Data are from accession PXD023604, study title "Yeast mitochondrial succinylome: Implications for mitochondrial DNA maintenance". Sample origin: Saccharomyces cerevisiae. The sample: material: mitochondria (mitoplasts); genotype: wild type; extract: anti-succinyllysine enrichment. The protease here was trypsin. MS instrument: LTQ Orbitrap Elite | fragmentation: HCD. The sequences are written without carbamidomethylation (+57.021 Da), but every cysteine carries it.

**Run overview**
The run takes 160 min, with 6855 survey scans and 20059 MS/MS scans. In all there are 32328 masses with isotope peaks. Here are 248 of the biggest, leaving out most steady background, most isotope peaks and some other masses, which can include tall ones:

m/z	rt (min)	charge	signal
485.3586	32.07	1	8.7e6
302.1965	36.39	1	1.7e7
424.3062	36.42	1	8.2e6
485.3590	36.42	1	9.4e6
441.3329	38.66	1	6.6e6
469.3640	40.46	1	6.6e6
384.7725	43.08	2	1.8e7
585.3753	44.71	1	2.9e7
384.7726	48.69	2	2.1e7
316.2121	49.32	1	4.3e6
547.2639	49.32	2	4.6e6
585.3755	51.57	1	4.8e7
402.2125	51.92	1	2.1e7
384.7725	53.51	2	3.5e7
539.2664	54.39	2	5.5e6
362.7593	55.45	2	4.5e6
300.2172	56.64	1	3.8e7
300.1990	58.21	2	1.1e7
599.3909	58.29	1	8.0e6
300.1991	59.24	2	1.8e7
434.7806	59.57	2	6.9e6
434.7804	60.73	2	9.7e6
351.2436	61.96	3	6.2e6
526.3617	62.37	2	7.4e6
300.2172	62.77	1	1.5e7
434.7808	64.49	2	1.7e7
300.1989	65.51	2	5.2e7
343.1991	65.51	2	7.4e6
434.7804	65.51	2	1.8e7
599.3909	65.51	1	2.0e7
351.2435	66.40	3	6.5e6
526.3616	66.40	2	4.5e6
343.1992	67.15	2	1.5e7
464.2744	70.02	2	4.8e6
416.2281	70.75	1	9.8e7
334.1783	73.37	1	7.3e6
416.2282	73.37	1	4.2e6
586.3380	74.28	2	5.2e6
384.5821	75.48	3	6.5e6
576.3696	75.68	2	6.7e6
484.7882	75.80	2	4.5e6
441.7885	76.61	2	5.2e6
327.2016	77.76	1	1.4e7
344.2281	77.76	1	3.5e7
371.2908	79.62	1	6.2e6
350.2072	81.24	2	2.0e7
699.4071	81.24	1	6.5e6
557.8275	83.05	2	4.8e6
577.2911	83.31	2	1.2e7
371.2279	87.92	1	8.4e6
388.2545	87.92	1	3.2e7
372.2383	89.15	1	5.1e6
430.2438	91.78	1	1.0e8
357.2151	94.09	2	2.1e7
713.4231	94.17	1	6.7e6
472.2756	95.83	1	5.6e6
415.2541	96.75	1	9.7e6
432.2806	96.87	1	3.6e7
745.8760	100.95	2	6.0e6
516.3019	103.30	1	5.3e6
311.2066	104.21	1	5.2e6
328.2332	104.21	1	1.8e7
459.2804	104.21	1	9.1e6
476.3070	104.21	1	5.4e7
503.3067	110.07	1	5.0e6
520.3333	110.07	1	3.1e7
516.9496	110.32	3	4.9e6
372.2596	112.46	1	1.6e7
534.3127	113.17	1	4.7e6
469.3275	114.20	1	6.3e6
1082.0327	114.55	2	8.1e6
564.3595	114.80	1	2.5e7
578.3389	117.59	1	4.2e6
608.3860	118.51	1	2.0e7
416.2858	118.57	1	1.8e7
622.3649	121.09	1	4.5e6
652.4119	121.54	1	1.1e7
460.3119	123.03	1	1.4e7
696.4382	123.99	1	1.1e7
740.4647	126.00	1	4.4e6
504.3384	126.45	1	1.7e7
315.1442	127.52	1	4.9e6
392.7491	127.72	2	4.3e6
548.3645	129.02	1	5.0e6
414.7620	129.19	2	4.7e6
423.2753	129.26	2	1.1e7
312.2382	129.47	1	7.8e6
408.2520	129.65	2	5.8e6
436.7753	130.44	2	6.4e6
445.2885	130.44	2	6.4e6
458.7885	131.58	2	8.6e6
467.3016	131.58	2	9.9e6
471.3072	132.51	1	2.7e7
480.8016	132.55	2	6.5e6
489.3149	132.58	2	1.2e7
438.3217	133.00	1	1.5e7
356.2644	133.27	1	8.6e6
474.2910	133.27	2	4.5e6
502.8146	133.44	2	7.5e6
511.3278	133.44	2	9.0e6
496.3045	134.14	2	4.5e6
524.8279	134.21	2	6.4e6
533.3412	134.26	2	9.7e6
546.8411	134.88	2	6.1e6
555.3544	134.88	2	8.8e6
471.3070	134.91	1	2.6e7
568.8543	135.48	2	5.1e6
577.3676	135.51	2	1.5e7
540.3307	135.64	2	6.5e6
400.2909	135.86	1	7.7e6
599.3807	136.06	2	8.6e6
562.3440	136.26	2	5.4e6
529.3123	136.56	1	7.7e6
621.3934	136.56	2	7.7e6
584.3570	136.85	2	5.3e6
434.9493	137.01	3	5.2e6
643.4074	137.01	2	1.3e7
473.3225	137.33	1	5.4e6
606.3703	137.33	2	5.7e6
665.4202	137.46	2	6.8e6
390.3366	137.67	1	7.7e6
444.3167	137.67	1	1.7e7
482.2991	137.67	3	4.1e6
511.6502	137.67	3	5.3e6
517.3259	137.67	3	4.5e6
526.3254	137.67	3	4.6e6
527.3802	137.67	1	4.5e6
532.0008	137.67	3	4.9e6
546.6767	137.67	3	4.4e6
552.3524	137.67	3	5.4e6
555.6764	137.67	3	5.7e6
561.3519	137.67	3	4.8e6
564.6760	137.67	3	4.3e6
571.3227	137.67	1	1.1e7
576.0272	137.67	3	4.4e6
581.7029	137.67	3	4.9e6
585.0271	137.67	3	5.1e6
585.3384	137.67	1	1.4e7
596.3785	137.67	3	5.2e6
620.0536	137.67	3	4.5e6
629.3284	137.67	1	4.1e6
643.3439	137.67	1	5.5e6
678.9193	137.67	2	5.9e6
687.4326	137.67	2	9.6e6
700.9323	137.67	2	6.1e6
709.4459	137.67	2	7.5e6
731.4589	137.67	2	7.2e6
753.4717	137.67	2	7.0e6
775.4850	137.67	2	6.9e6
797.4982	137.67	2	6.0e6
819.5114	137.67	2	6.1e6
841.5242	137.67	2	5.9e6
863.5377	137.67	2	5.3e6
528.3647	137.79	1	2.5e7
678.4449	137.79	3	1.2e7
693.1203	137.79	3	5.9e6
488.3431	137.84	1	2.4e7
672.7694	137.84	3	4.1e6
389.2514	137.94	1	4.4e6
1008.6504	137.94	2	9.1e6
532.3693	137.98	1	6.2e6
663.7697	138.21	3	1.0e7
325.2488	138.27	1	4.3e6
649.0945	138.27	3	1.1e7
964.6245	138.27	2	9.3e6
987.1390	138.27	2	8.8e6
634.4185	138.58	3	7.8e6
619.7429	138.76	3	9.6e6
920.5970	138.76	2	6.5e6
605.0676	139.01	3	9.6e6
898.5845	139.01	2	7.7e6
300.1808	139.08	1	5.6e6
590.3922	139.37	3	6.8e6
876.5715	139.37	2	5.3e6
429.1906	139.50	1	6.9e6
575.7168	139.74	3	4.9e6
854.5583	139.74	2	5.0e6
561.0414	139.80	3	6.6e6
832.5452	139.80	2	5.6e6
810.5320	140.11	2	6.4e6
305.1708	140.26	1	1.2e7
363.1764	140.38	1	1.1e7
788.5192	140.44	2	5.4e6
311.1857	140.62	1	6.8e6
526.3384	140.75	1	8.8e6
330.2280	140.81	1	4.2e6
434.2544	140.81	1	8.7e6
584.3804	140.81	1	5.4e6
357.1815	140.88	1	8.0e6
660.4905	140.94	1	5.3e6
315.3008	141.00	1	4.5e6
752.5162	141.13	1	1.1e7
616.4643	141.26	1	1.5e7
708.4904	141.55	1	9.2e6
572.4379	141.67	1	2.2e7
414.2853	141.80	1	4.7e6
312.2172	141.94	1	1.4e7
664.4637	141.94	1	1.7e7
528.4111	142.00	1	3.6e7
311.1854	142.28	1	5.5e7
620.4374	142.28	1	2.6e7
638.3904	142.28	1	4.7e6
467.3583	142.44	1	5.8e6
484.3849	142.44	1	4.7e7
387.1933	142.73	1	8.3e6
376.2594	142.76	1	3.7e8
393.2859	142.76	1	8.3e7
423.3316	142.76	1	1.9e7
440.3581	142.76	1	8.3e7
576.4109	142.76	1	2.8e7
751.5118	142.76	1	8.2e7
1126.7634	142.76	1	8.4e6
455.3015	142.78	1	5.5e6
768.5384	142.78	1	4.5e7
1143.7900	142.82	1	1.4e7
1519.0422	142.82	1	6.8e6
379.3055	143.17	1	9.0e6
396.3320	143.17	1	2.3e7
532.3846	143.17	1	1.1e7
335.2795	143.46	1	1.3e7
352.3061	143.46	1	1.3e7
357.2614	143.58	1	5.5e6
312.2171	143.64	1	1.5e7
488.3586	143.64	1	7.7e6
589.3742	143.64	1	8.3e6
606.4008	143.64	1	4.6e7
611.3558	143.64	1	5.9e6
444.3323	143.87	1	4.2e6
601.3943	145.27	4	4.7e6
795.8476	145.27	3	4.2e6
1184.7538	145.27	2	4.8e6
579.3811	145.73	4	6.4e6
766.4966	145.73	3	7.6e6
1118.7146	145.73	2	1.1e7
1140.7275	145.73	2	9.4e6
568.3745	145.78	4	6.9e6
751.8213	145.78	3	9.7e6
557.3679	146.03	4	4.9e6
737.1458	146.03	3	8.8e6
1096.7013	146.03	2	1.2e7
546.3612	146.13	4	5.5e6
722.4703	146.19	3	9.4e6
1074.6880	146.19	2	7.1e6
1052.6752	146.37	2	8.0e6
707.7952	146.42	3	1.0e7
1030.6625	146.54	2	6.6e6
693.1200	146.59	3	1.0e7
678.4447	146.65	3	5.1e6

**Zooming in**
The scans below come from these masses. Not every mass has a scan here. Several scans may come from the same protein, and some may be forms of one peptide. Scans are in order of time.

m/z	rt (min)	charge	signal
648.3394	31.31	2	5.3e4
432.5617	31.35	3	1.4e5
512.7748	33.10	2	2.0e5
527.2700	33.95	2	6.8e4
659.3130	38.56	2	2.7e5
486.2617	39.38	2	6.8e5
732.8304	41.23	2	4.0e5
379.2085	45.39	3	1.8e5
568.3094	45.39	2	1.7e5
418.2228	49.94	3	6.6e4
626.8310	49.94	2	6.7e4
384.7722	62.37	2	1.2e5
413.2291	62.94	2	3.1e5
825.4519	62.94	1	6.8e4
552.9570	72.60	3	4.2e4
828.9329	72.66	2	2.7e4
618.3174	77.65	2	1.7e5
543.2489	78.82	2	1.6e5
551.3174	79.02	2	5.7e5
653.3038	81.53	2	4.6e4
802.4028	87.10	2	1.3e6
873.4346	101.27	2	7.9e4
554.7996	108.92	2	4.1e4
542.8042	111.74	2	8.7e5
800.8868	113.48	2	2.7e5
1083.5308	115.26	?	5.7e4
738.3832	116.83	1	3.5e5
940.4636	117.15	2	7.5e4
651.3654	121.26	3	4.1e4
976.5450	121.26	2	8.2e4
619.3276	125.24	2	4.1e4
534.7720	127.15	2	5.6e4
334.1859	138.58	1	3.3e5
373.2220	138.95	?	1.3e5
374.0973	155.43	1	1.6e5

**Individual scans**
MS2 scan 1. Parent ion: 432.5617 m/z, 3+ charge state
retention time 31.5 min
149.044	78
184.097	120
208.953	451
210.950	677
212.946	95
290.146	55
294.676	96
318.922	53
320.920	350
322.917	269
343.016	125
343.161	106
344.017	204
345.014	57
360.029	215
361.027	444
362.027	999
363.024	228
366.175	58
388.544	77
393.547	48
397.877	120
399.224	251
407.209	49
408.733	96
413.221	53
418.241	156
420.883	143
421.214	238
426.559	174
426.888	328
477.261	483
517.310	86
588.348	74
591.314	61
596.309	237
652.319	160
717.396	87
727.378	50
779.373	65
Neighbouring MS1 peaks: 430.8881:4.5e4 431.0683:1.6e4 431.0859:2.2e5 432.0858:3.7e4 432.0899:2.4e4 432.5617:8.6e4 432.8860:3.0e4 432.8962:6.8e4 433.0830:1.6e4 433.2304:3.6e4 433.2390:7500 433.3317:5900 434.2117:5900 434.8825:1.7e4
Peak annotations:
- y2 +DR, 290.146
- y3 +K, 418.241
- y4 +V, 517.310
- y5 +A, 588.348
- y5++, 294.676
- y6 +E, 717.396
- y7++ +V, 408.733
- y8++ +H, 477.261
- y9++ +K(succ), 591.314
- b2 +NK(succ), 343.161
- b6, 779.373
- precursor-H2O+++, 426.559
- precursor-NH3+++, 426.888
- int. HVE, 366.175
- int. VEAV, 399.224
Ranking: {"NK(succ)HVEAVKDR": "99%"}
Source protein: ATP synthase subunit 4, mitochondrial (ATP4, P05626)

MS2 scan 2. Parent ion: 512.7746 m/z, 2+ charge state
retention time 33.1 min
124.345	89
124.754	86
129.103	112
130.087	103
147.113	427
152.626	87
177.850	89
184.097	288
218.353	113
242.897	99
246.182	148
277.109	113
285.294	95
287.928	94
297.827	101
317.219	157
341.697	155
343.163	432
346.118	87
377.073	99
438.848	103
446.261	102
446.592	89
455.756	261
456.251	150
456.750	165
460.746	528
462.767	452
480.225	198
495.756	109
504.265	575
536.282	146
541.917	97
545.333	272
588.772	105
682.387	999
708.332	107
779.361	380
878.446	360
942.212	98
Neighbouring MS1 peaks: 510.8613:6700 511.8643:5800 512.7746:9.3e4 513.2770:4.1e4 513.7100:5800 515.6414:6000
Compared with scan 1, the neutral mass is about 271.13 Da lighter. The peaks in common include scan 1's b2 and b6. Shifted by that mass, divided by the ion's charge: that scan's y3 to 147.113 (y1 here), y4 to 246.182 (y2 here), y5 to 317.219 (y3 here), y6 to 446.261 (y4 here), y8++ to 341.697 (y6++ here).
Peak annotations:
- y1 +K, 147.113
- y2 +V, 246.182
- y3 +A, 317.219
- y4 +E, 446.261
- y5 +V, 545.333
- y6 +H, 682.387
- y6++, 341.697
- y7++ +K(succ), 455.756
- b2 +NK(succ), 343.163
- b3 +H, 480.225
- b5 +VE, 708.332
- b6 +A, 779.361
- b7 +V, 878.446
- y1-H2O, 129.103
- y1-NH3, 130.087
- precursor-NH3++, 504.265
Ranking: {"NK(succ)HVEAVK": "99%"}
Source protein: ATP synthase subunit 4, mitochondrial (ATP4, P05626)

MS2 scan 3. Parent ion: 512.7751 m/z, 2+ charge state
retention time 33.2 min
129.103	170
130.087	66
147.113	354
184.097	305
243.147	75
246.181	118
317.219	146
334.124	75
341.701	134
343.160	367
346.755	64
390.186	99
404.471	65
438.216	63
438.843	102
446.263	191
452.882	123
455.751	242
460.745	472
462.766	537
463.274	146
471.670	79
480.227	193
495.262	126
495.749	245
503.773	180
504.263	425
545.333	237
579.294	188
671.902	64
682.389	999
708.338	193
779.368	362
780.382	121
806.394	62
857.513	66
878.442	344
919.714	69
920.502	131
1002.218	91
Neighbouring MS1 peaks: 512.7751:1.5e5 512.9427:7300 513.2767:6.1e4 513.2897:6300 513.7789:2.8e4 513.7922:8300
The same precursor as scan 2 and at about the same time. Shared peaks include that scan's y1, y2, y3, y4, y5, y6, y6++ and y7++.
Peak annotations:
- y1 +K, 147.113
- y2 +V, 246.181
- y3 +A, 317.219
- y4 +E, 446.263
- y5 +V, 545.333
- y6 +H, 682.389
- y6++, 341.701
- y7++ +K(succ), 455.751
- b2 +NK(succ), 343.160
- b3 +H, 480.227
- b4 +V, 579.294
- b5 +E, 708.338
- b6 +A, 779.368
- b6++, 390.186
- b7 +V, 878.442
- y1-H2O, 129.103
- y1-NH3, 130.087
- precursor-H2O++, 503.773
- precursor-NH3++, 504.263
Ranking: {"NK(succ)HVEAVK": "99%"}
Source protein: ATP synthase subunit 4, mitochondrial (ATP4, P05626)

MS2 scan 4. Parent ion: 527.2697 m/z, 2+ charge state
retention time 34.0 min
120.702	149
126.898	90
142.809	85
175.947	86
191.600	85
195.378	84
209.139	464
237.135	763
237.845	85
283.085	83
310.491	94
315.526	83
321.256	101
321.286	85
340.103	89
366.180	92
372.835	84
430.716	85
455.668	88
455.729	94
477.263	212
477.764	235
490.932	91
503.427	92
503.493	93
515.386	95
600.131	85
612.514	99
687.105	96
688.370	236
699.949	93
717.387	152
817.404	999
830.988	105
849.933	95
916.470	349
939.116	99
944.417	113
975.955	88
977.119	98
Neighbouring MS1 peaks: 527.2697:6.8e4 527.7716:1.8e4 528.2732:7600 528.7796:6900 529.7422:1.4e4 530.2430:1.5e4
Peak annotations:
- y5, 688.370
- y6 +E, 817.404
- y7 +V, 916.470
- b2 +HV, 237.135
- b3 +E, 366.180
- a2, 209.139
Ranking: {"HVEAVK(succ)DR": "90%"}
Source protein: ATP synthase subunit 4, mitochondrial (ATP4, P05626)

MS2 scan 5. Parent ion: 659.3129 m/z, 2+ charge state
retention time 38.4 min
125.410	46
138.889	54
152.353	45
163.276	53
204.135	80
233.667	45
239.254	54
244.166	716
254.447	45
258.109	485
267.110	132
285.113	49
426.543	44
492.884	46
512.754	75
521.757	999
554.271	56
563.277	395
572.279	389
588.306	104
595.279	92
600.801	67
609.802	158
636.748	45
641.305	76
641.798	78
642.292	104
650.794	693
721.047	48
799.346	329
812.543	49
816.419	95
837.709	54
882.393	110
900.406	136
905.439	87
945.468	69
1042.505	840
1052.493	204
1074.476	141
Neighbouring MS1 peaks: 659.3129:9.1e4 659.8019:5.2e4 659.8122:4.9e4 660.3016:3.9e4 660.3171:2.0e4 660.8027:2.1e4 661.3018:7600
Peak annotations:
- y2 +PK, 244.166
- y5 +QTD, 588.306
- y6 +K(succ), 816.419
- y7 +E, 945.468
- y8 +P, 1042.505
- y8++, 521.757
- y9++ +T, 572.279
- b9, 1074.476
- y8-H2O++, 512.754
- y9-H2O++, 563.277
- b3-H2O, 258.109
- precursor-NH3++, 650.794
Ranking: {"SSTPEK(succ)QTDPK": "90%"}
Source protein: ATP synthase subunit 4, mitochondrial (ATP4, P05626)

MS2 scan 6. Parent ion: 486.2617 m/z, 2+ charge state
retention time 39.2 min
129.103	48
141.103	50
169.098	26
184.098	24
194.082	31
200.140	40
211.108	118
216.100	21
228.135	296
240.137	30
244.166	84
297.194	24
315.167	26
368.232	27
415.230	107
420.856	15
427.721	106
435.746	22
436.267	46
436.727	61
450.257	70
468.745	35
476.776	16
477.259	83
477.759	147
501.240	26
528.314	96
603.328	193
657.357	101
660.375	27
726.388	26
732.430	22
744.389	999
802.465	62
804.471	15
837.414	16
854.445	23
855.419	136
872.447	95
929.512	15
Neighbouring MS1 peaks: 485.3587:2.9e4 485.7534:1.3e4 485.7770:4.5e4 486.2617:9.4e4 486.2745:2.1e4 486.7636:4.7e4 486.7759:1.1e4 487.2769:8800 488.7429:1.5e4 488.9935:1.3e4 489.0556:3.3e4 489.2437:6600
Peak annotations:
- y2 +PK, 244.166
- y4 +GN, 415.230
- y5 +L, 528.314
- y6 +E, 657.357
- y7 +S, 744.389
- y8 +Q, 872.447
- y8++, 436.727
- b2 +VQ, 228.135
- b3 +S, 315.167
- y1-H2O, 129.103
- y8-H2O, 854.445
- y8-NH3, 855.419
- y8-H2O++, 427.721
- b2-NH3, 211.108
- a2, 200.140
- precursor-H2O++, 477.259
- int. QS, 216.100
Ranking: {"VQSELGNPK": "99%"}
Source protein: ATP synthase subunit 4, mitochondrial (ATP4, P05626)

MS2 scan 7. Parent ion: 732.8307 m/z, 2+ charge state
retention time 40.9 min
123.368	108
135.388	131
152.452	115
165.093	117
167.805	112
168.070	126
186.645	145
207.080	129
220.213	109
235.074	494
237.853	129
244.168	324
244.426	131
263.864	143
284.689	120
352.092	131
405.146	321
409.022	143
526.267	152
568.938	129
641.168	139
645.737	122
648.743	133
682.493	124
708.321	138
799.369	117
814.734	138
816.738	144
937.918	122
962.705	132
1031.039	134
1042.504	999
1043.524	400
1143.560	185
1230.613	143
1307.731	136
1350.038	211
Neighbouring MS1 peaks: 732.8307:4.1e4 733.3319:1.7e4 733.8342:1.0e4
Peak annotations:
- y2 +PK, 244.168
- y8, 1042.504
- y9 +T, 1143.560
- b2 +M(ox)S, 235.074
- y6-NH3, 799.369
- b4-H2O, 405.146
- a2, 207.080
Ranking: {"M(ox)SSTPEK(succ)QTDPK": "40%"}
Source protein: ATP synthase subunit 4, mitochondrial (ATP4, P05626), if the peptide is right

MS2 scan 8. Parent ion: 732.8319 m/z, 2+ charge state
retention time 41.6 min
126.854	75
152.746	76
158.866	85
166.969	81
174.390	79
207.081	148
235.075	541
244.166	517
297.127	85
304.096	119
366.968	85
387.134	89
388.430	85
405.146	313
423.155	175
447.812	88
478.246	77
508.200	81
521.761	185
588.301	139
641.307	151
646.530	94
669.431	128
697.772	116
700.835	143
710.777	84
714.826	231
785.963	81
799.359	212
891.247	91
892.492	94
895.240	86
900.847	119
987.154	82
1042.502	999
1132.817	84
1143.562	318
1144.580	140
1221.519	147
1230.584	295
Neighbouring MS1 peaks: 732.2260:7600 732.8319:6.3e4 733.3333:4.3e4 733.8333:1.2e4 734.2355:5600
Peak annotations:
- y2 +PK, 244.166
- y5 +QTD, 588.301
- y8 +PEK(succ), 1042.502
- y8++, 521.761
- y9 +T, 1143.562
- y10 +S, 1230.584
- b2 +M(ox)S, 235.075
- b4 +ST, 423.155
- b3-H2O, 304.096
- b4-H2O, 405.146
- a2, 207.081
- precursor-CH4SO++, 700.835
Ranking: {"M(ox)SSTPEK(succ)QTDPK": "40%"}
Source protein: ATP synthase subunit 4, mitochondrial (ATP4, P05626), if the peptide is right

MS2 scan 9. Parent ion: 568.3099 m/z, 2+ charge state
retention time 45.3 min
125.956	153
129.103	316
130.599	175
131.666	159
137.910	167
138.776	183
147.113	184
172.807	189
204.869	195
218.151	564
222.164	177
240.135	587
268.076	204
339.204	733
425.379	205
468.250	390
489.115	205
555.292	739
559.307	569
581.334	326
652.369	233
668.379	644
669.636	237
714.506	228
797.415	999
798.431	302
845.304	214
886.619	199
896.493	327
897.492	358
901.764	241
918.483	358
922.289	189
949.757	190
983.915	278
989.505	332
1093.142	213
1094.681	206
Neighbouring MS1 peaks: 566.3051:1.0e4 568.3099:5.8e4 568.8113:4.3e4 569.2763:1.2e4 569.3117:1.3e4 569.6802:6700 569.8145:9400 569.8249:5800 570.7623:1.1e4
Peak annotations:
- y1 +K, 147.113
- y2 +A, 218.151
- y5 +AHE, 555.292
- y6 +L, 668.379
- y7 +E, 797.415
- y8 +V, 896.493
- b2 +(pyro)-QK, 240.135
- b3 +V, 339.204
- b4 +E, 468.250
- b5 +L, 581.334
- b6 +A, 652.369
- b8 +HE, 918.483
- b9 +A, 989.505
- y1-H2O, 129.103
- precursor-H2O++, 559.307
- y8 13C, 897.492
Ranking: {"(pyro)-QKVELAHEAK": "99%"}
Source protein: ATP synthase subunit 4, mitochondrial (ATP4, P05626)

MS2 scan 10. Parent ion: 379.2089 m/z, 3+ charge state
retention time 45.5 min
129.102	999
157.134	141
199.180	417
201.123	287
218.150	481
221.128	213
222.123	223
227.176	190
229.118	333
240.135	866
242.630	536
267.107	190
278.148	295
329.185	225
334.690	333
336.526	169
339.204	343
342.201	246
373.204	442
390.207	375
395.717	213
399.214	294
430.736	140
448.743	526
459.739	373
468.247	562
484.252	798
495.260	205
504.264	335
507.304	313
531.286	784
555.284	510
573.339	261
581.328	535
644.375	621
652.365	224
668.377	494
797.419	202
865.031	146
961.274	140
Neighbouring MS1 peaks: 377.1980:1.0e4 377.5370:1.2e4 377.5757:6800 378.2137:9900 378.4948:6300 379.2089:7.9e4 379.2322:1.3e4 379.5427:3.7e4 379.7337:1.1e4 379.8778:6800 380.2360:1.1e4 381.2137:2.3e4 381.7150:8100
Same neutral mass as scan 9, in a different charge state and at about the same time. Recurring here: that scan's b3, b4, b5, b6, y2, y5, y6 and y7.
Peak annotations:
- y2 +AK, 218.150
- y4 +HE, 484.252
- y4++, 242.630
- y5 +A, 555.284
- y5++, 278.148
- y6 +L, 668.377
- y6++, 334.690
- y7 +E, 797.419
- y7++, 399.214
- y8++ +V, 448.743
- y9+++ +K, 342.201
- b2 +(pyro)-QK, 240.135
- b3 +V, 339.204
- b4 +E, 468.247
- b5 +L, 581.328
- b6 +A, 652.365
- b8++ +HE, 459.739
- b9++ +A, 495.260
- y1-H2O, 129.102
- y2-NH3, 201.123
- y3-H2O, 329.185
- y7-H2O++, 390.207
- b2-H2O, 222.123
- precursor-H2O+++, 373.204
- int. VE, 229.118
- int. HE, 267.107
Ranking: {"(pyro)-QKVELAHEAK": "99%"}
Source protein: ATP synthase subunit 4, mitochondrial (ATP4, P05626)

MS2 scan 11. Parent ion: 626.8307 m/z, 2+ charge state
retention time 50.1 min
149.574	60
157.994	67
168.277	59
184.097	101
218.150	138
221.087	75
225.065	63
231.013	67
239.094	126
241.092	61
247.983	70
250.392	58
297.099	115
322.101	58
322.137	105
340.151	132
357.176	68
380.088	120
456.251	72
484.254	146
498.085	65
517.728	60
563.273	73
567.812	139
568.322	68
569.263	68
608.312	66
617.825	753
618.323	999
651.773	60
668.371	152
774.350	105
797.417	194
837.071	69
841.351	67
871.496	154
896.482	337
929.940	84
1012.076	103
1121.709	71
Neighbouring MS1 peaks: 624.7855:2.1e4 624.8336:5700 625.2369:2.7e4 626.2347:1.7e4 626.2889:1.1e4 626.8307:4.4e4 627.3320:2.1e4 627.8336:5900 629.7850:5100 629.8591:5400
Compared with scan 9, this peptide measures about 117.04 Da heavier. The peaks in common include that scan's y2, y6, y7 and y8. Shifted by that mass: scan 9's b2 to 357.176, b3 to 456.251.
Peak annotations:
- y2 +AK, 218.150
- y4 +HE, 484.254
- y6 +LA, 668.371
- y7 +E, 797.417
- y8 +V, 896.482
- b2 +QK(succ), 357.176
- b3 +V, 456.251
- b2-NH3, 340.151
- precursor-H2O++, 617.825
- precursor-NH3++, 618.323
Ranking: {"QK(succ)VELAHEAK": "99%"}
Source protein: ATP synthase subunit 4, mitochondrial (ATP4, P05626)

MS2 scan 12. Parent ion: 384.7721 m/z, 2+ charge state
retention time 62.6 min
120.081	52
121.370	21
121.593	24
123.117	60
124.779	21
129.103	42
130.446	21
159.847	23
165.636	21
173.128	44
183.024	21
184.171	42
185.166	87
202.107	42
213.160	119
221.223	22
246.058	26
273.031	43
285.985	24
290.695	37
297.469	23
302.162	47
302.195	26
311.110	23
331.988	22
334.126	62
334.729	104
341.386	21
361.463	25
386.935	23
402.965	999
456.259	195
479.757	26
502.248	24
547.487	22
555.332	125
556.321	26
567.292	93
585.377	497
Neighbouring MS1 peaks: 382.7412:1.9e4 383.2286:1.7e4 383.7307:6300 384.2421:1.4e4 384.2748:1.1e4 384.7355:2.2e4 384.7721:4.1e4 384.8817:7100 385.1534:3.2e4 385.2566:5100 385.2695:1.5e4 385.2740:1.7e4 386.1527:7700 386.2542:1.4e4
Peak annotations: none made
Ranking: no confident match

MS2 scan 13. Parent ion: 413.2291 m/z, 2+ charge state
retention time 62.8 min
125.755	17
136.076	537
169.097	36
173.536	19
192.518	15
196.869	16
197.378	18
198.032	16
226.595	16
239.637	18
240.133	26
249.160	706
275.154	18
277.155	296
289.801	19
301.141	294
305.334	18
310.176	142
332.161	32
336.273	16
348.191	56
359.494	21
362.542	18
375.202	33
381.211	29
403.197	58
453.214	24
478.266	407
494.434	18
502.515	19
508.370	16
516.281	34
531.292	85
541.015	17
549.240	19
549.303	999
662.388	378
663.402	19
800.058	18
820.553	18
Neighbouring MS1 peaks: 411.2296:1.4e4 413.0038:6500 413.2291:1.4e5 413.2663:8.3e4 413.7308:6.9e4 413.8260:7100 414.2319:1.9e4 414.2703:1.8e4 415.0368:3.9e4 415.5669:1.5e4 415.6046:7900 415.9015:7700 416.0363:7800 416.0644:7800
Peak annotations:
- y2 +YK, 310.176
- y3 +A, 381.211
- y4 +P, 478.266
- y4++, 239.637
- y5 +A, 549.303
- y5++, 275.154
- y6 +L, 662.388
- b2 +YL, 277.155
- b3 +A, 348.191
- b5 +PA, 516.281
- a2, 249.160
- int. AP, 169.097
- int. APA, 240.133
- int. PAY, 332.161
- int. APAY, 403.197
- imm(Y), 136.076
Ranking: {"YLAPAYK": "98%"}
Source protein: ATP synthase subunit 4, mitochondrial (ATP4, P05626)

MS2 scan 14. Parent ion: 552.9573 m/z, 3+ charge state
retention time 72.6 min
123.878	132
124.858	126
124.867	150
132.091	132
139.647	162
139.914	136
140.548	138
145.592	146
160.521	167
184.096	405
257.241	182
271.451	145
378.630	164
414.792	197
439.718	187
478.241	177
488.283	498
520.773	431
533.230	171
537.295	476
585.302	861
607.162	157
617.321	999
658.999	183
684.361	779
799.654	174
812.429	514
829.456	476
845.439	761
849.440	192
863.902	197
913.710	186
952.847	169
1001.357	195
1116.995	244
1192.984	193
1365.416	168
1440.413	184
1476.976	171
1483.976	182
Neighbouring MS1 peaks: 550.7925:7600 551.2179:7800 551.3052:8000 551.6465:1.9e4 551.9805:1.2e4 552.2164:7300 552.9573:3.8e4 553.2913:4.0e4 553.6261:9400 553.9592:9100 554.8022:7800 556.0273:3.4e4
Peak annotations:
- y4, 488.283
- y5 +E, 617.321
- y6 +K(succ), 845.439
- b5, 585.302
- b6 +V, 684.361
- b7 +Q, 812.429
- b8++ +K(succ), 520.773
- y7-H2O++, 478.241
Ranking: {"VRAEEVQK(succ)EELAR": "90%"}
Source protein: Assembly factor CBP4 (CBP4, P37267)

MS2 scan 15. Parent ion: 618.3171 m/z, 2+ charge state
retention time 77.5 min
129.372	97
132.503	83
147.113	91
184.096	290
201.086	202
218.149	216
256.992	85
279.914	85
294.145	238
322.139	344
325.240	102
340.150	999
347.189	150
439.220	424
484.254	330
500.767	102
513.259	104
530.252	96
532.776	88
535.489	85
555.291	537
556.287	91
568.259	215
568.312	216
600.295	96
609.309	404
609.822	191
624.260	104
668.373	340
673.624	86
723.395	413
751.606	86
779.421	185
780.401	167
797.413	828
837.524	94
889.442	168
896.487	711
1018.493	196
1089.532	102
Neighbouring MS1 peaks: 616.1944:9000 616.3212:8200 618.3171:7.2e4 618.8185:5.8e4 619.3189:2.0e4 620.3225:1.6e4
Compared with scan 11, the neutral mass is about 17.03 Da lighter. Recurring here: scan 11's y2, y4, y6, y7 and y8. Shifted by that mass: that scan's b2 to 340.150, b3 to 439.220.
Peak annotations:
- y1 +K, 147.113
- y2 +A, 218.149
- y3 +E, 347.189
- y4 +H, 484.254
- y5 +A, 555.291
- y6 +L, 668.373
- y7 +E, 797.413
- y8 +V, 896.487
- b2 +(pyro)-QK(succ), 340.150
- b3 +V, 439.220
- b4 +E, 568.259
- b7 +LAH, 889.442
- b8 +E, 1018.493
- b9 +A, 1089.532
- y7-NH3, 780.401
- b2-H2O, 322.139
- precursor-H2O++, 609.309
- int. EA, 201.086
Ranking: {"(pyro)-QK(succ)VELAHEAK": "99%"}
Source protein: ATP synthase subunit 4, mitochondrial (ATP4, P05626)

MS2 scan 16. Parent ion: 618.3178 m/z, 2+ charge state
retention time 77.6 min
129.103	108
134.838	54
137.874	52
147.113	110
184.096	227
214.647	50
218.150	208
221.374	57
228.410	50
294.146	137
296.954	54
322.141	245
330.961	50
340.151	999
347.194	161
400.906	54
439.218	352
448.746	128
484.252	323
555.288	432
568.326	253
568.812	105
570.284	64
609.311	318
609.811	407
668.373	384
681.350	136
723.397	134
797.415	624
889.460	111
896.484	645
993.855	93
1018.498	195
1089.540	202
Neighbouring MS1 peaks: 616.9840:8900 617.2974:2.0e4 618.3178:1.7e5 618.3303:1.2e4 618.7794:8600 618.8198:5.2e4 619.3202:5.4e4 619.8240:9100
The same precursor as scan 15 and at about the same time. Shared peaks include scan 15's y1, y2, y3, y4, y5, y6, y7 and y8.
Peak annotations:
- y1 +K, 147.113
- y2 +A, 218.150
- y3 +E, 347.194
- y4 +H, 484.252
- y5 +A, 555.288
- y6 +L, 668.373
- y7 +E, 797.415
- y8 +V, 896.484
- y8++, 448.746
- b2 +(pyro)-QK(succ), 340.151
- b3 +V, 439.218
- b5 +EL, 681.350
- b8 +AHE, 1018.498
- y1-H2O, 129.103
- b2-H2O, 322.141
- precursor-H2O++, 609.311
- precursor-NH3++, 609.811
Ranking: {"(pyro)-QK(succ)VELAHEAK": "99%"}
Source protein: ATP synthase subunit 4, mitochondrial (ATP4, P05626)

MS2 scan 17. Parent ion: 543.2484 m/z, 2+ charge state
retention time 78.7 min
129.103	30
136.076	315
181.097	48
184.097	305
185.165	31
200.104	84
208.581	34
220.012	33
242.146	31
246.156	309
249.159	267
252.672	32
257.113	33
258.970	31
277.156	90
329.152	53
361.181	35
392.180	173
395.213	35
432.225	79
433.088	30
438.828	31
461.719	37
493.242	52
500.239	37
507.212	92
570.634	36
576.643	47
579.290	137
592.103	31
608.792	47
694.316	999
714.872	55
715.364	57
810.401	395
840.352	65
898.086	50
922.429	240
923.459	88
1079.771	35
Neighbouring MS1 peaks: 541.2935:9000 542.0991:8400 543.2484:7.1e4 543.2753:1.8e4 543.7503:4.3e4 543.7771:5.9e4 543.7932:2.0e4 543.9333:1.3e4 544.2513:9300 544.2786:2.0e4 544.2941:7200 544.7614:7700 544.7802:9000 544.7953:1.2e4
Peak annotations:
- y2 +AR, 246.156
- y3 +D, 361.181
- y4 +A, 432.225
- y5 +F, 579.290
- y6 +D, 694.316
- y7 +K(succ), 922.429
- y7++, 461.719
- b2 +YK(succ), 392.180
- b3 +D, 507.212
- b6 +FAD, 840.352
- imm(Y), 136.076
Ranking: {"YK(succ)DFADAR": "90%"}
Source protein: ATP synthase subunit 4, mitochondrial (ATP4, P05626)

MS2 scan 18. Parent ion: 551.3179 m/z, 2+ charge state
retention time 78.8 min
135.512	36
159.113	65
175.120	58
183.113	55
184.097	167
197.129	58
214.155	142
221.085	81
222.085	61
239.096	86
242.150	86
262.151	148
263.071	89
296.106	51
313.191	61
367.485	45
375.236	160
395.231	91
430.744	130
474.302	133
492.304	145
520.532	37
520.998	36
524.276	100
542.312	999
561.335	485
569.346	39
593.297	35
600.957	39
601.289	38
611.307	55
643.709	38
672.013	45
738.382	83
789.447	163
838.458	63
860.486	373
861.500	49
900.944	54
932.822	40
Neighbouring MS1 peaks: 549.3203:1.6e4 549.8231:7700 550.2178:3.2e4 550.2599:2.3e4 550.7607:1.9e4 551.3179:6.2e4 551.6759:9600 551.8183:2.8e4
Peak annotations:
- y1 +R, 175.120
- y2 +S, 262.151
- y3 +I, 375.236
- y4 +V, 474.302
- y5 +S, 561.335
- y6 +K(succ), 789.447
- y6++, 395.231
- y7 +A, 860.486
- y7++, 430.744
- b2 +QL, 242.150
- b3 +A, 313.191
- b4-NH3, 524.276
- b5-NH3, 611.307
- a2, 214.155
- precursor-H2O++, 542.312
Ranking: {"QLAK(succ)SVISR": "99%"}
Source protein: ATP synthase subunit 4, mitochondrial (ATP4, P05626)

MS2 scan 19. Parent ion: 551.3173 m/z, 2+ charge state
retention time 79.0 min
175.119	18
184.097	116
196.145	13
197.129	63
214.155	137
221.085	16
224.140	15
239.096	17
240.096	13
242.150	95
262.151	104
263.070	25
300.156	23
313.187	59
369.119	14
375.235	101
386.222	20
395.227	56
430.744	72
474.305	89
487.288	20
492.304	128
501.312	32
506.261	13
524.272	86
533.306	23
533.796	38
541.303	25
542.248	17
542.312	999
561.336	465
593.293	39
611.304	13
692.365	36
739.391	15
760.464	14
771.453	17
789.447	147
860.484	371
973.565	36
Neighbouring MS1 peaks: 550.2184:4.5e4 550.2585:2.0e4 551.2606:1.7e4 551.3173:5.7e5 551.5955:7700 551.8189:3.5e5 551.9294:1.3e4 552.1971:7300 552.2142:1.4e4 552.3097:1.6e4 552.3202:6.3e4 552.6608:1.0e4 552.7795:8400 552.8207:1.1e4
The same precursor as scan 18 and at about the same time. The peaks in common include that scan's y2, y3, y4, y5, y6, y6++, y7 and y7++.
Peak annotations:
- y1 +R, 175.119
- y2 +S, 262.151
- y3 +I, 375.235
- y4 +V, 474.305
- y5 +S, 561.336
- y6 +K(succ), 789.447
- y6++, 395.227
- y7 +A, 860.484
- y7++, 430.744
- y8 +L, 973.565
- y8++, 487.288
- b2 +QL, 242.150
- b3 +A, 313.187
- b4 +K(succ), 541.303
- y6-H2O++, 386.222
- b2-H2O, 224.140
- b4-NH3, 524.272
- b5-NH3, 611.304
- a2, 214.155
- precursor-H2O++, 542.312
- int. AK(succ), 300.156
Ranking: {"QLAK(succ)SVISR": "99%"}
Source protein: ATP synthase subunit 4, mitochondrial (ATP4, P05626)

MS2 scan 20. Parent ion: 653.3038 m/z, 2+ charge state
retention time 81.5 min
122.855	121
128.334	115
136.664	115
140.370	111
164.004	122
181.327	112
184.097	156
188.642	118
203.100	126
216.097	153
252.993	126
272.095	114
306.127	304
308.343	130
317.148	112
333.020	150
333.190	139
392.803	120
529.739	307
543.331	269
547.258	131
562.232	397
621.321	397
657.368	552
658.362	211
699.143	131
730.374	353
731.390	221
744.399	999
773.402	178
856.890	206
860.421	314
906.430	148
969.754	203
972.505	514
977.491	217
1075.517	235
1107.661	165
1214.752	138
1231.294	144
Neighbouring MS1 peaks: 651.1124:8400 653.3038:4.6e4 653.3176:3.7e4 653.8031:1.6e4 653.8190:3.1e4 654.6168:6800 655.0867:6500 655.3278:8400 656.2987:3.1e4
Peak annotations:
- y2 +WK, 333.190
- y4 +PI, 543.331
- y5 +D, 658.362
- y6 +D, 773.402
- y7 +S, 860.421
- y9 +SQ, 1075.517
- y9-NH3++, 529.739
- a2, 203.100
Ranking: {"ETSQSDDPIWK": "99%"}
Source protein: Assembly factor CBP4 (CBP4, P37267)

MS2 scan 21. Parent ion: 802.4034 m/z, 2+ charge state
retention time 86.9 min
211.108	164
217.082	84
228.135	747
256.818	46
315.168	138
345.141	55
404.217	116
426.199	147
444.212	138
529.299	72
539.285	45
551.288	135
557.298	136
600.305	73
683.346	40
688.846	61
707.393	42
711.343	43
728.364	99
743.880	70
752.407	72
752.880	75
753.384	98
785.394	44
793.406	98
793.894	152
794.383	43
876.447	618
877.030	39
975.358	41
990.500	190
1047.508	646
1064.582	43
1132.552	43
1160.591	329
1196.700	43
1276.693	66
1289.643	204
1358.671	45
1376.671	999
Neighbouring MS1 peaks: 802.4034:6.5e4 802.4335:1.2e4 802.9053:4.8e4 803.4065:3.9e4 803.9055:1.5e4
Relative to scan 6, the neutral mass is about 632.28 Da heavier. The peaks in common include that scan's b2 and b3. Shifted by that mass: scan 6's y2 to 876.447 (y6 here), y4 to 1047.508 (y8 here), y5 to 1160.591 (y9 here), y6 to 1289.643 (y10 here), y7 to 1376.671 (y11 here).
Peak annotations:
- y3 +QEK, 404.217
- y4 +F, 551.288
- y6 +PK(succ), 876.447
- y7 +N, 990.500
- y8 +G, 1047.508
- y9 +L, 1160.591
- y10 +E, 1289.643
- y11 +S, 1376.671
- y11++, 688.846
- y12++ +Q, 752.880
- b2 +VQ, 228.135
- b3 +S, 315.168
- b4 +E, 444.212
- b5 +L, 557.298
- b7 +GN, 728.364
- y11-H2O, 1358.671
- y12-H2O++, 743.880
- b2-NH3, 211.108
- b4-H2O, 426.199
- b5-H2O, 539.285
- b7-NH3, 711.343
- a5, 529.299
- precursor-H2O++, 793.406
- precursor-NH3++, 793.894
- int. SE, 217.082
- int. QSE, 345.141
- y12++ 13C, 753.384
Ranking: {"VQSELGNPK(succ)FQEK": "99%"}
Source protein: ATP synthase subunit 4, mitochondrial (ATP4, P05626)

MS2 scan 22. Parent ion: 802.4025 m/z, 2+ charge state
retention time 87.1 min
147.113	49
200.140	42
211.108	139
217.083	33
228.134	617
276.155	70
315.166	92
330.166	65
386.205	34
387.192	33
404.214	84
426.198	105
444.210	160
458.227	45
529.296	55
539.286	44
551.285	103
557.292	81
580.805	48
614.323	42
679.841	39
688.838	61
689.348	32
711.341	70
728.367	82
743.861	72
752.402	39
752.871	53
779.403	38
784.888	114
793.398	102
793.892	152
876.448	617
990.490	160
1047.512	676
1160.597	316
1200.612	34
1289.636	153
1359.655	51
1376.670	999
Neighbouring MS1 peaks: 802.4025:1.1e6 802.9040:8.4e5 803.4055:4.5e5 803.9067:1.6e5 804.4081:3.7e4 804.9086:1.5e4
The same precursor as scan 21 and at about the same time. The peaks in common include that scan's y6, y7, y8, y9, y10, y11, y11++ and y12++.
Peak annotations:
- y1 +K, 147.113
- y2 +E, 276.155
- y3 +Q, 404.214
- y4 +F, 551.285
- y5 +K(succ), 779.403
- y6 +P, 876.448
- y7 +N, 990.490
- y8 +G, 1047.512
- y9 +L, 1160.597
- y9++, 580.805
- y10 +E, 1289.636
- y11 +S, 1376.670
- y11++, 688.838
- y12++ +Q, 752.871
- b2 +VQ, 228.134
- b3 +S, 315.166
- b4 +E, 444.210
- b5 +L, 557.292
- b6 +G, 614.323
- b7 +N, 728.367
- y3-H2O, 386.205
- y3-NH3, 387.192
- y11-NH3, 1359.655
- y11-H2O++, 679.841
- y12-H2O++, 743.861
- b2-NH3, 211.108
- b4-H2O, 426.198
- b5-H2O, 539.286
- b7-NH3, 711.341
- a2, 200.140
- a5, 529.296
- precursor-H2O++, 793.398
- precursor-NH3++, 793.892
- int. SE, 217.083
- int. SEL, 330.166
- int. QSEL, 458.227
Ranking: {"VQSELGNPK(succ)FQEK": "99%"}
Source protein: ATP synthase subunit 4, mitochondrial (ATP4, P05626)

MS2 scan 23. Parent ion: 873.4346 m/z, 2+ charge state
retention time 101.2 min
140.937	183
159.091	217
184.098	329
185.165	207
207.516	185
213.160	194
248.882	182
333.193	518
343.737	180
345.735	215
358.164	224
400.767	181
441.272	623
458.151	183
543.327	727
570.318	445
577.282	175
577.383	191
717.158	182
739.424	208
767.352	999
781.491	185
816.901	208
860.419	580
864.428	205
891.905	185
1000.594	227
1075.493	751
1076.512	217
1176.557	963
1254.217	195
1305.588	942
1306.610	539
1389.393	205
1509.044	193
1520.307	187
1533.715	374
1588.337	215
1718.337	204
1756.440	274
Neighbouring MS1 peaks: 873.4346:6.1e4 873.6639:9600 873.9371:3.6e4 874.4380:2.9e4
Compared with scan 20, the neutral mass is about 440.26 Da heavier. The peaks in common include scan 20's y2, y4, y7 and y9.
Peak annotations:
- y2 +WK, 333.193
- y4 +PI, 543.327
- y7 +SDD, 860.419
- y9 +SQ, 1075.493
- y10 +T, 1176.557
- y11 +E, 1305.588
- y12 +K(succ), 1533.715
- y12++, 767.352
- y13++ +V, 816.901
- b2 +IV, 213.160
- b3 +K(succ), 441.272
- b4 +E, 570.318
- a2, 185.165
- precursor-H2O++, 864.428
- int. K(succ)E, 358.164
- imm(W), 159.091
Ranking: {"IVK(succ)ETSQSDDPIWK": "99%"}
Source protein: Assembly factor CBP4 (CBP4, P37267)

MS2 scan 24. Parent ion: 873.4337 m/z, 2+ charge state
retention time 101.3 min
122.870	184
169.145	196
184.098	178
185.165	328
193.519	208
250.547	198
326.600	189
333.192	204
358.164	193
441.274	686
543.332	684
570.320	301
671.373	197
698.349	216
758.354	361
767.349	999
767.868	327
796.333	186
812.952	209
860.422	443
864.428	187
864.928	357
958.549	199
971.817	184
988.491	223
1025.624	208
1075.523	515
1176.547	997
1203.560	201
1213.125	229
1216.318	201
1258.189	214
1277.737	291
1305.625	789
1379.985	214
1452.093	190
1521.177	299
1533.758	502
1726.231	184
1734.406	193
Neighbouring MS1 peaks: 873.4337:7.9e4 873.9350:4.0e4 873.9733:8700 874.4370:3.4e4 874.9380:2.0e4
Same precursor as scan 23 and at about the same time. Shared peaks include that scan's b3, b4, y2, y4, y7, y10 and y12++.
Peak annotations:
- y2 +WK, 333.192
- y4 +PI, 543.332
- y7 +SDD, 860.422
- y8 +Q, 988.491
- y9 +S, 1075.523
- y10 +T, 1176.547
- y11 +E, 1305.625
- y12++ +K(succ), 767.349
- b3 +IVK(succ), 441.274
- b4 +E, 570.320
- b5 +T, 671.373
- b10, 1203.560
- y12-H2O++, 758.354
- b12-H2O++, 698.349
- a2, 185.165
- precursor-H2O++, 864.428
- precursor-NH3++, 864.928
- int. K(succ)E, 358.164
Ranking: {"IVK(succ)ETSQSDDPIWK": "99%"}
Source protein: Assembly factor CBP4 (CBP4, P37267)

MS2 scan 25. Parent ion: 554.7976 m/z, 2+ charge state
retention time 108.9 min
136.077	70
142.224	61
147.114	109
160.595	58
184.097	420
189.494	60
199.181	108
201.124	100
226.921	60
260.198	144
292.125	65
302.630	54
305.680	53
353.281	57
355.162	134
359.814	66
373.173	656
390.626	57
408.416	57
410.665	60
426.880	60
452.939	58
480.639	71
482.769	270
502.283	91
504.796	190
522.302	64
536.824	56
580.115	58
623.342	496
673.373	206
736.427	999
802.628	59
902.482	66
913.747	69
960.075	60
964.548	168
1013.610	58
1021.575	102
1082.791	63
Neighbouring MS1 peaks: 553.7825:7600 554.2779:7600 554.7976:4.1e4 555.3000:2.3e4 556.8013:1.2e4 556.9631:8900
Peak annotations:
- y1 +K, 147.114
- y5, 623.342
- y6 +I, 736.427
- y7 +K(succ), 964.548
- y7++, 482.769
- y8 +G, 1021.575
- b3 +SGK(succ), 373.173
- y8-H2O++, 502.283
- b3-H2O, 355.162
Ranking: {"SGK(succ)IFVETK": "70%"}
Source protein: Fatty acid synthase subunit beta (FAS1, P07149), if the peptide is right

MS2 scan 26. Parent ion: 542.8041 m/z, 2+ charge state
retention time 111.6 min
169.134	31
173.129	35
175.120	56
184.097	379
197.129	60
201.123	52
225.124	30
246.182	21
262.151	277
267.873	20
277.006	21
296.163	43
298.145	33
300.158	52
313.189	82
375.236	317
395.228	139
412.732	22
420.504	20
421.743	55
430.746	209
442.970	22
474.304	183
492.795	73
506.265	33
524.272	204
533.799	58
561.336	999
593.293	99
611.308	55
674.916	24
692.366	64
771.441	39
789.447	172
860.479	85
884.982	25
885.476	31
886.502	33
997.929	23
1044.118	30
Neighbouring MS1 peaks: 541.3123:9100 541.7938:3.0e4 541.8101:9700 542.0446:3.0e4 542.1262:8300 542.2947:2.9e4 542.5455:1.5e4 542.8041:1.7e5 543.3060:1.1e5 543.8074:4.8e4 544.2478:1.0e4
Compared with scan 19, this peptide measures about 17.03 Da lighter. Recurring here: scan 19's y2, y3, y4, y5, y6, y6++, y7 and y7++. Moved by the same mass: scan 19's b2 to 225.124, b3 to 296.163, b4 to 524.272.
Peak annotations:
- y1 +R, 175.120
- y2 +S, 262.151
- y3 +I, 375.236
- y4 +V, 474.304
- y5 +S, 561.336
- y6 +K(succ), 789.447
- y6++, 395.228
- y7 +A, 860.479
- y7++, 430.746
- b2 +(pyro)-QL, 225.124
- b3 +A, 296.163
- b4 +K(succ), 524.272
- b5 +S, 611.308
- y6-H2O, 771.441
- y7-H2O++, 421.743
- b4-H2O, 506.265
- b5-H2O, 593.293
- b6-H2O, 692.366
- a2, 197.129
- precursor-H2O++, 533.799
- int. IS-CO, 173.129
- int. IS, 201.123
- int. AK(succ), 300.158
Ranking: {"(pyro)-QLAK(succ)SVISR": "99%"}
Source protein: ATP synthase subunit 4, mitochondrial (ATP4, P05626)

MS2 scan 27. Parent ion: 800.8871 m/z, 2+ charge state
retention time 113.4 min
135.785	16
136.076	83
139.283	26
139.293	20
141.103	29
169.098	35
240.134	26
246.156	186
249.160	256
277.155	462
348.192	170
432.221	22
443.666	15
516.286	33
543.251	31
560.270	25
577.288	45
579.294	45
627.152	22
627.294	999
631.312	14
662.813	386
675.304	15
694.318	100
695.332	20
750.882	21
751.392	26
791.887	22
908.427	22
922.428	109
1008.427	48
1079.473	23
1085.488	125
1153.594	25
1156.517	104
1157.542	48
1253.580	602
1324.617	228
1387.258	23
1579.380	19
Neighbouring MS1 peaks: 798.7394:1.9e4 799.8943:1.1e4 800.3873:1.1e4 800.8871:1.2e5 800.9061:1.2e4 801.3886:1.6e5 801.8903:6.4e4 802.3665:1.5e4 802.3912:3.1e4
Against scan 17, this peptide measures about 515.28 Da heavier. The peaks in common include that scan's y2, y4, y5, y6 and y7.
Peak annotations:
- y2 +AR, 246.156
- y4 +AD, 432.221
- y5 +F, 579.294
- y6 +D, 694.318
- y7 +K(succ), 922.428
- y8 +Y, 1085.488
- y8++, 543.251
- y9 +A, 1156.517
- y10 +P, 1253.580
- y10++, 627.294
- y11 +A, 1324.617
- y11++, 662.813
- b2 +YL, 277.155
- b3 +A, 348.192
- b5 +PA, 516.286
- a2, 249.160
- precursor-H2O++, 791.887
- int. AP-CO, 141.103
- int. AP, 169.098
- int. APA, 240.134
- int. PAYK(succ), 560.270
- int. PAYK(succ)D, 675.304
- imm(Y), 136.076
Ranking: {"YLAPAYK(succ)DFADAR": "99%"}
Source protein: ATP synthase subunit 4, mitochondrial (ATP4, P05626)

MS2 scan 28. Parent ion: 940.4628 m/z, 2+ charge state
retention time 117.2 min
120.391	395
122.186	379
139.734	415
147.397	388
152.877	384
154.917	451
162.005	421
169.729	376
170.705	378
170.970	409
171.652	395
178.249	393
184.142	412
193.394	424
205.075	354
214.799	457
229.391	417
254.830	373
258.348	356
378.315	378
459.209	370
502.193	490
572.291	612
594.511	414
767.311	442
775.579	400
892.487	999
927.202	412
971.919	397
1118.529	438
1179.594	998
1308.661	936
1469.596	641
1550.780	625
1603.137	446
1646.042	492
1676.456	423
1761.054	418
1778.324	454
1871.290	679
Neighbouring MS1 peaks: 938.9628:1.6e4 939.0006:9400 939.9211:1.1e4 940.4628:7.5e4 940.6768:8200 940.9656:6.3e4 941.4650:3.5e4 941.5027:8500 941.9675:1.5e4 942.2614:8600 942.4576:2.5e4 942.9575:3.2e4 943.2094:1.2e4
Peak annotations:
- y6, 892.487
- y9 +SEA, 1179.594
- y12 +ELE, 1550.780
- b4, 459.209
- b5 +L, 572.291
Ranking: {"ETVELESEAFELKQK(succ)": "30%"}
Source protein: ATP synthase subunit 4, mitochondrial (ATP4, P05626), if the peptide is right

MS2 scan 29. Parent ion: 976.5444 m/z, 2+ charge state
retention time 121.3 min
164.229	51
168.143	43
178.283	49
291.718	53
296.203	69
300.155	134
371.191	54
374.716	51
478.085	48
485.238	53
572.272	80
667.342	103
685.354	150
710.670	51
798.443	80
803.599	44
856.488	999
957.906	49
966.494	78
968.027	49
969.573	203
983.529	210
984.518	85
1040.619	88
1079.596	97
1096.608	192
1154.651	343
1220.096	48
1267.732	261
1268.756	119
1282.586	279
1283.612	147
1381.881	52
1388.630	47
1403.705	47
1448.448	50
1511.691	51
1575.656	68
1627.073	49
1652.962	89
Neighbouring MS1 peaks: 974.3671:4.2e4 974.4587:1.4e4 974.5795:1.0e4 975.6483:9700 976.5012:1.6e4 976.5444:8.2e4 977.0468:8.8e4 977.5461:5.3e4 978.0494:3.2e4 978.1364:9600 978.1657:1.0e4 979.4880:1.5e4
Peak annotations:
- y8, 856.488
- y9 +I, 969.573
- y10 +A, 1040.619
- y11 +N, 1154.651
- y12 +I, 1267.732
- y16, 1652.962
- b2 +AK(succ), 300.155
- b3 +A, 371.191
- b4 +N, 485.238
- b5 +S, 572.272
- b6 +I, 685.354
- b7 +I, 798.443
- b9 +NA, 983.529
- b10 +I, 1096.608
- b6-H2O, 667.342
- b9-NH3, 966.494
- precursor-NH3++, 968.027
Ranking: {"AK(succ)ANSIINAIPGNNILTK": "99%"}
Source protein: ATP synthase subunit 4, mitochondrial (ATP4, P05626)

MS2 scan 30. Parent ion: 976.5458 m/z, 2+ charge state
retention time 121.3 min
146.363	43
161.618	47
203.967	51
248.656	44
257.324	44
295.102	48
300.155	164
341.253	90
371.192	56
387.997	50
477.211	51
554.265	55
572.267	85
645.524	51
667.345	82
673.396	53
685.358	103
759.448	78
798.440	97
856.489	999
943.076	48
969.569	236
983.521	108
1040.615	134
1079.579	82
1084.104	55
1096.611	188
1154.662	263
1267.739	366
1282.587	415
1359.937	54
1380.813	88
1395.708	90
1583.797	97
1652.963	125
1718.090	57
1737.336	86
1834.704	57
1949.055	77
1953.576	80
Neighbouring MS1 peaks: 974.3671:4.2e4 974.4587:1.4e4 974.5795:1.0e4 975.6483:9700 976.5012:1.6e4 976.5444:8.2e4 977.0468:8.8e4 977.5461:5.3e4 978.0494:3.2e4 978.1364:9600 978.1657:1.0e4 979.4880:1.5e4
The same precursor as scan 29 and at about the same time. Shared peaks include scan 29's b9, b10, y8, y9, y10, y11, y12 and y16.
Peak annotations:
- y7, 759.448
- y8 +P, 856.489
- y9 +I, 969.569
- y10 +A, 1040.615
- y11 +N, 1154.662
- y12 +I, 1267.739
- y13 +I, 1380.813
- y16 +ANS, 1652.963
- b2 +AK(succ), 300.155
- b3 +A, 371.192
- b5 +NS, 572.267
- b6 +I, 685.358
- b7 +I, 798.440
- b9 +NA, 983.521
- b10 +I, 1096.611
- b5-H2O, 554.265
- b6-H2O, 667.345
- b10-NH3, 1079.579
Ranking: {"AK(succ)ANSIINAIPGNNILTK": "99%"}
Source protein: ATP synthase subunit 4, mitochondrial (ATP4, P05626)

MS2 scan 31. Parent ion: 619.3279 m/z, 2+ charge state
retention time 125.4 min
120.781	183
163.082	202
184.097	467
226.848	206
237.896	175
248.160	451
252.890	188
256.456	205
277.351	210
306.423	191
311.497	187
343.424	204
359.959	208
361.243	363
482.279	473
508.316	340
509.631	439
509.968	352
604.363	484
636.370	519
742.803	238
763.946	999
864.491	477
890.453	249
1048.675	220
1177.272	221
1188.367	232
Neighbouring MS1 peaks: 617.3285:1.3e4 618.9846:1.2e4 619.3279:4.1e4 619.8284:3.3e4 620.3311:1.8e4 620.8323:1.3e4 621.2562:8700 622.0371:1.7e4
Peak annotations:
- y2 +TK, 248.160
- y3 +L, 361.243
- y4 +F, 508.316
- y5 +Q, 636.370
- y6 +K(succ), 864.491
- y7++ +V, 482.279
Ranking: {"(pyro)-QYVK(succ)QFLTK": "99%"}
Source protein: Large ribosomal subunit protein eL20A (RPL20A, P0CX23)

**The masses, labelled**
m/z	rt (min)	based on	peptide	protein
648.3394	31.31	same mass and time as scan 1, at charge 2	NK(succ)HVEAVKDR	ATP4
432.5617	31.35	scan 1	NK(succ)HVEAVKDR	ATP4
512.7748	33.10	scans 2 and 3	NK(succ)HVEAVK	ATP4
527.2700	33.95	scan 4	HVEAVK(succ)DR	ATP4
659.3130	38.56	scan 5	SSTPEK(succ)QTDPK	ATP4
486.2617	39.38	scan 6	VQSELGNPK	ATP4
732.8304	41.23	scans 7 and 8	M(ox)SSTPEK(succ)QTDPK (only a guess)	ATP4, if the peptide is right
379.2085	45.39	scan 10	(pyro)-QKVELAHEAK	ATP4
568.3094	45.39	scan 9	(pyro)-QKVELAHEAK	ATP4
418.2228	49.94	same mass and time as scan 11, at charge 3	QK(succ)VELAHEAK	ATP4
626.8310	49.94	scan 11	QK(succ)VELAHEAK	ATP4
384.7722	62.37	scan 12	no label	-
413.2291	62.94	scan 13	YLAPAYK	ATP4
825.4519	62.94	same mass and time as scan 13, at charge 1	YLAPAYK	ATP4
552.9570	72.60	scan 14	VRAEEVQK(succ)EELAR	CBP4
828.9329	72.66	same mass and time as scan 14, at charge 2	VRAEEVQK(succ)EELAR	CBP4
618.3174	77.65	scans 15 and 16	(pyro)-QK(succ)VELAHEAK	ATP4
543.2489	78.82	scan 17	YK(succ)DFADAR	ATP4
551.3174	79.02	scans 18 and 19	QLAK(succ)SVISR	ATP4
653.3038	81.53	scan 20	ETSQSDDPIWK	CBP4
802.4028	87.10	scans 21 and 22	VQSELGNPK(succ)FQEK	ATP4
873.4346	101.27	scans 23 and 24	IVK(succ)ETSQSDDPIWK	CBP4
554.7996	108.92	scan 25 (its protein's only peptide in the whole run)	SGK(succ)IFVETK (uncertain)	FAS1, if the peptide is right (rests on one peptide)
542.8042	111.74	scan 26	(pyro)-QLAK(succ)SVISR	ATP4
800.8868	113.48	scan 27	YLAPAYK(succ)DFADAR	ATP4
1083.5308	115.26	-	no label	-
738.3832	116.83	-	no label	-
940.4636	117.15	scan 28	ETVELESEAFELKQK(succ) (only a guess)	ATP4, if the peptide is right
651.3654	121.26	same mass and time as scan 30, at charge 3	AK(succ)ANSIINAIPGNNILTK	ATP4
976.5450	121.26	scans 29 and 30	AK(succ)ANSIINAIPGNNILTK	ATP4
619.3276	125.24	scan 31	(pyro)-QYVK(succ)QFLTK	RPL20A
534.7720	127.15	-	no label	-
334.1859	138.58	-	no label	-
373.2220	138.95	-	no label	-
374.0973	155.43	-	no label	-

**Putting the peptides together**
- Scans 1, 2, 3, 4, 5, 6, 9, 10, 11, 13, 15, 16, 17, 18, 19, 21, 22, 26, 27, 29 and 30: 12 peptides of ATP synthase subunit 4, mitochondrial (ATP4, P05626). These scans cover residues 37-65, 107-119, 132-141, 177-186 and 206-227 of its 244 residues. Scans 7, 8 and 28 may belong here too.
- Scans 14, 20, 23 and 24: 3 peptides of Assembly factor CBP4 (CBP4, P37267). These scans cover residues 66-79 and 103-115 of its 147 residues.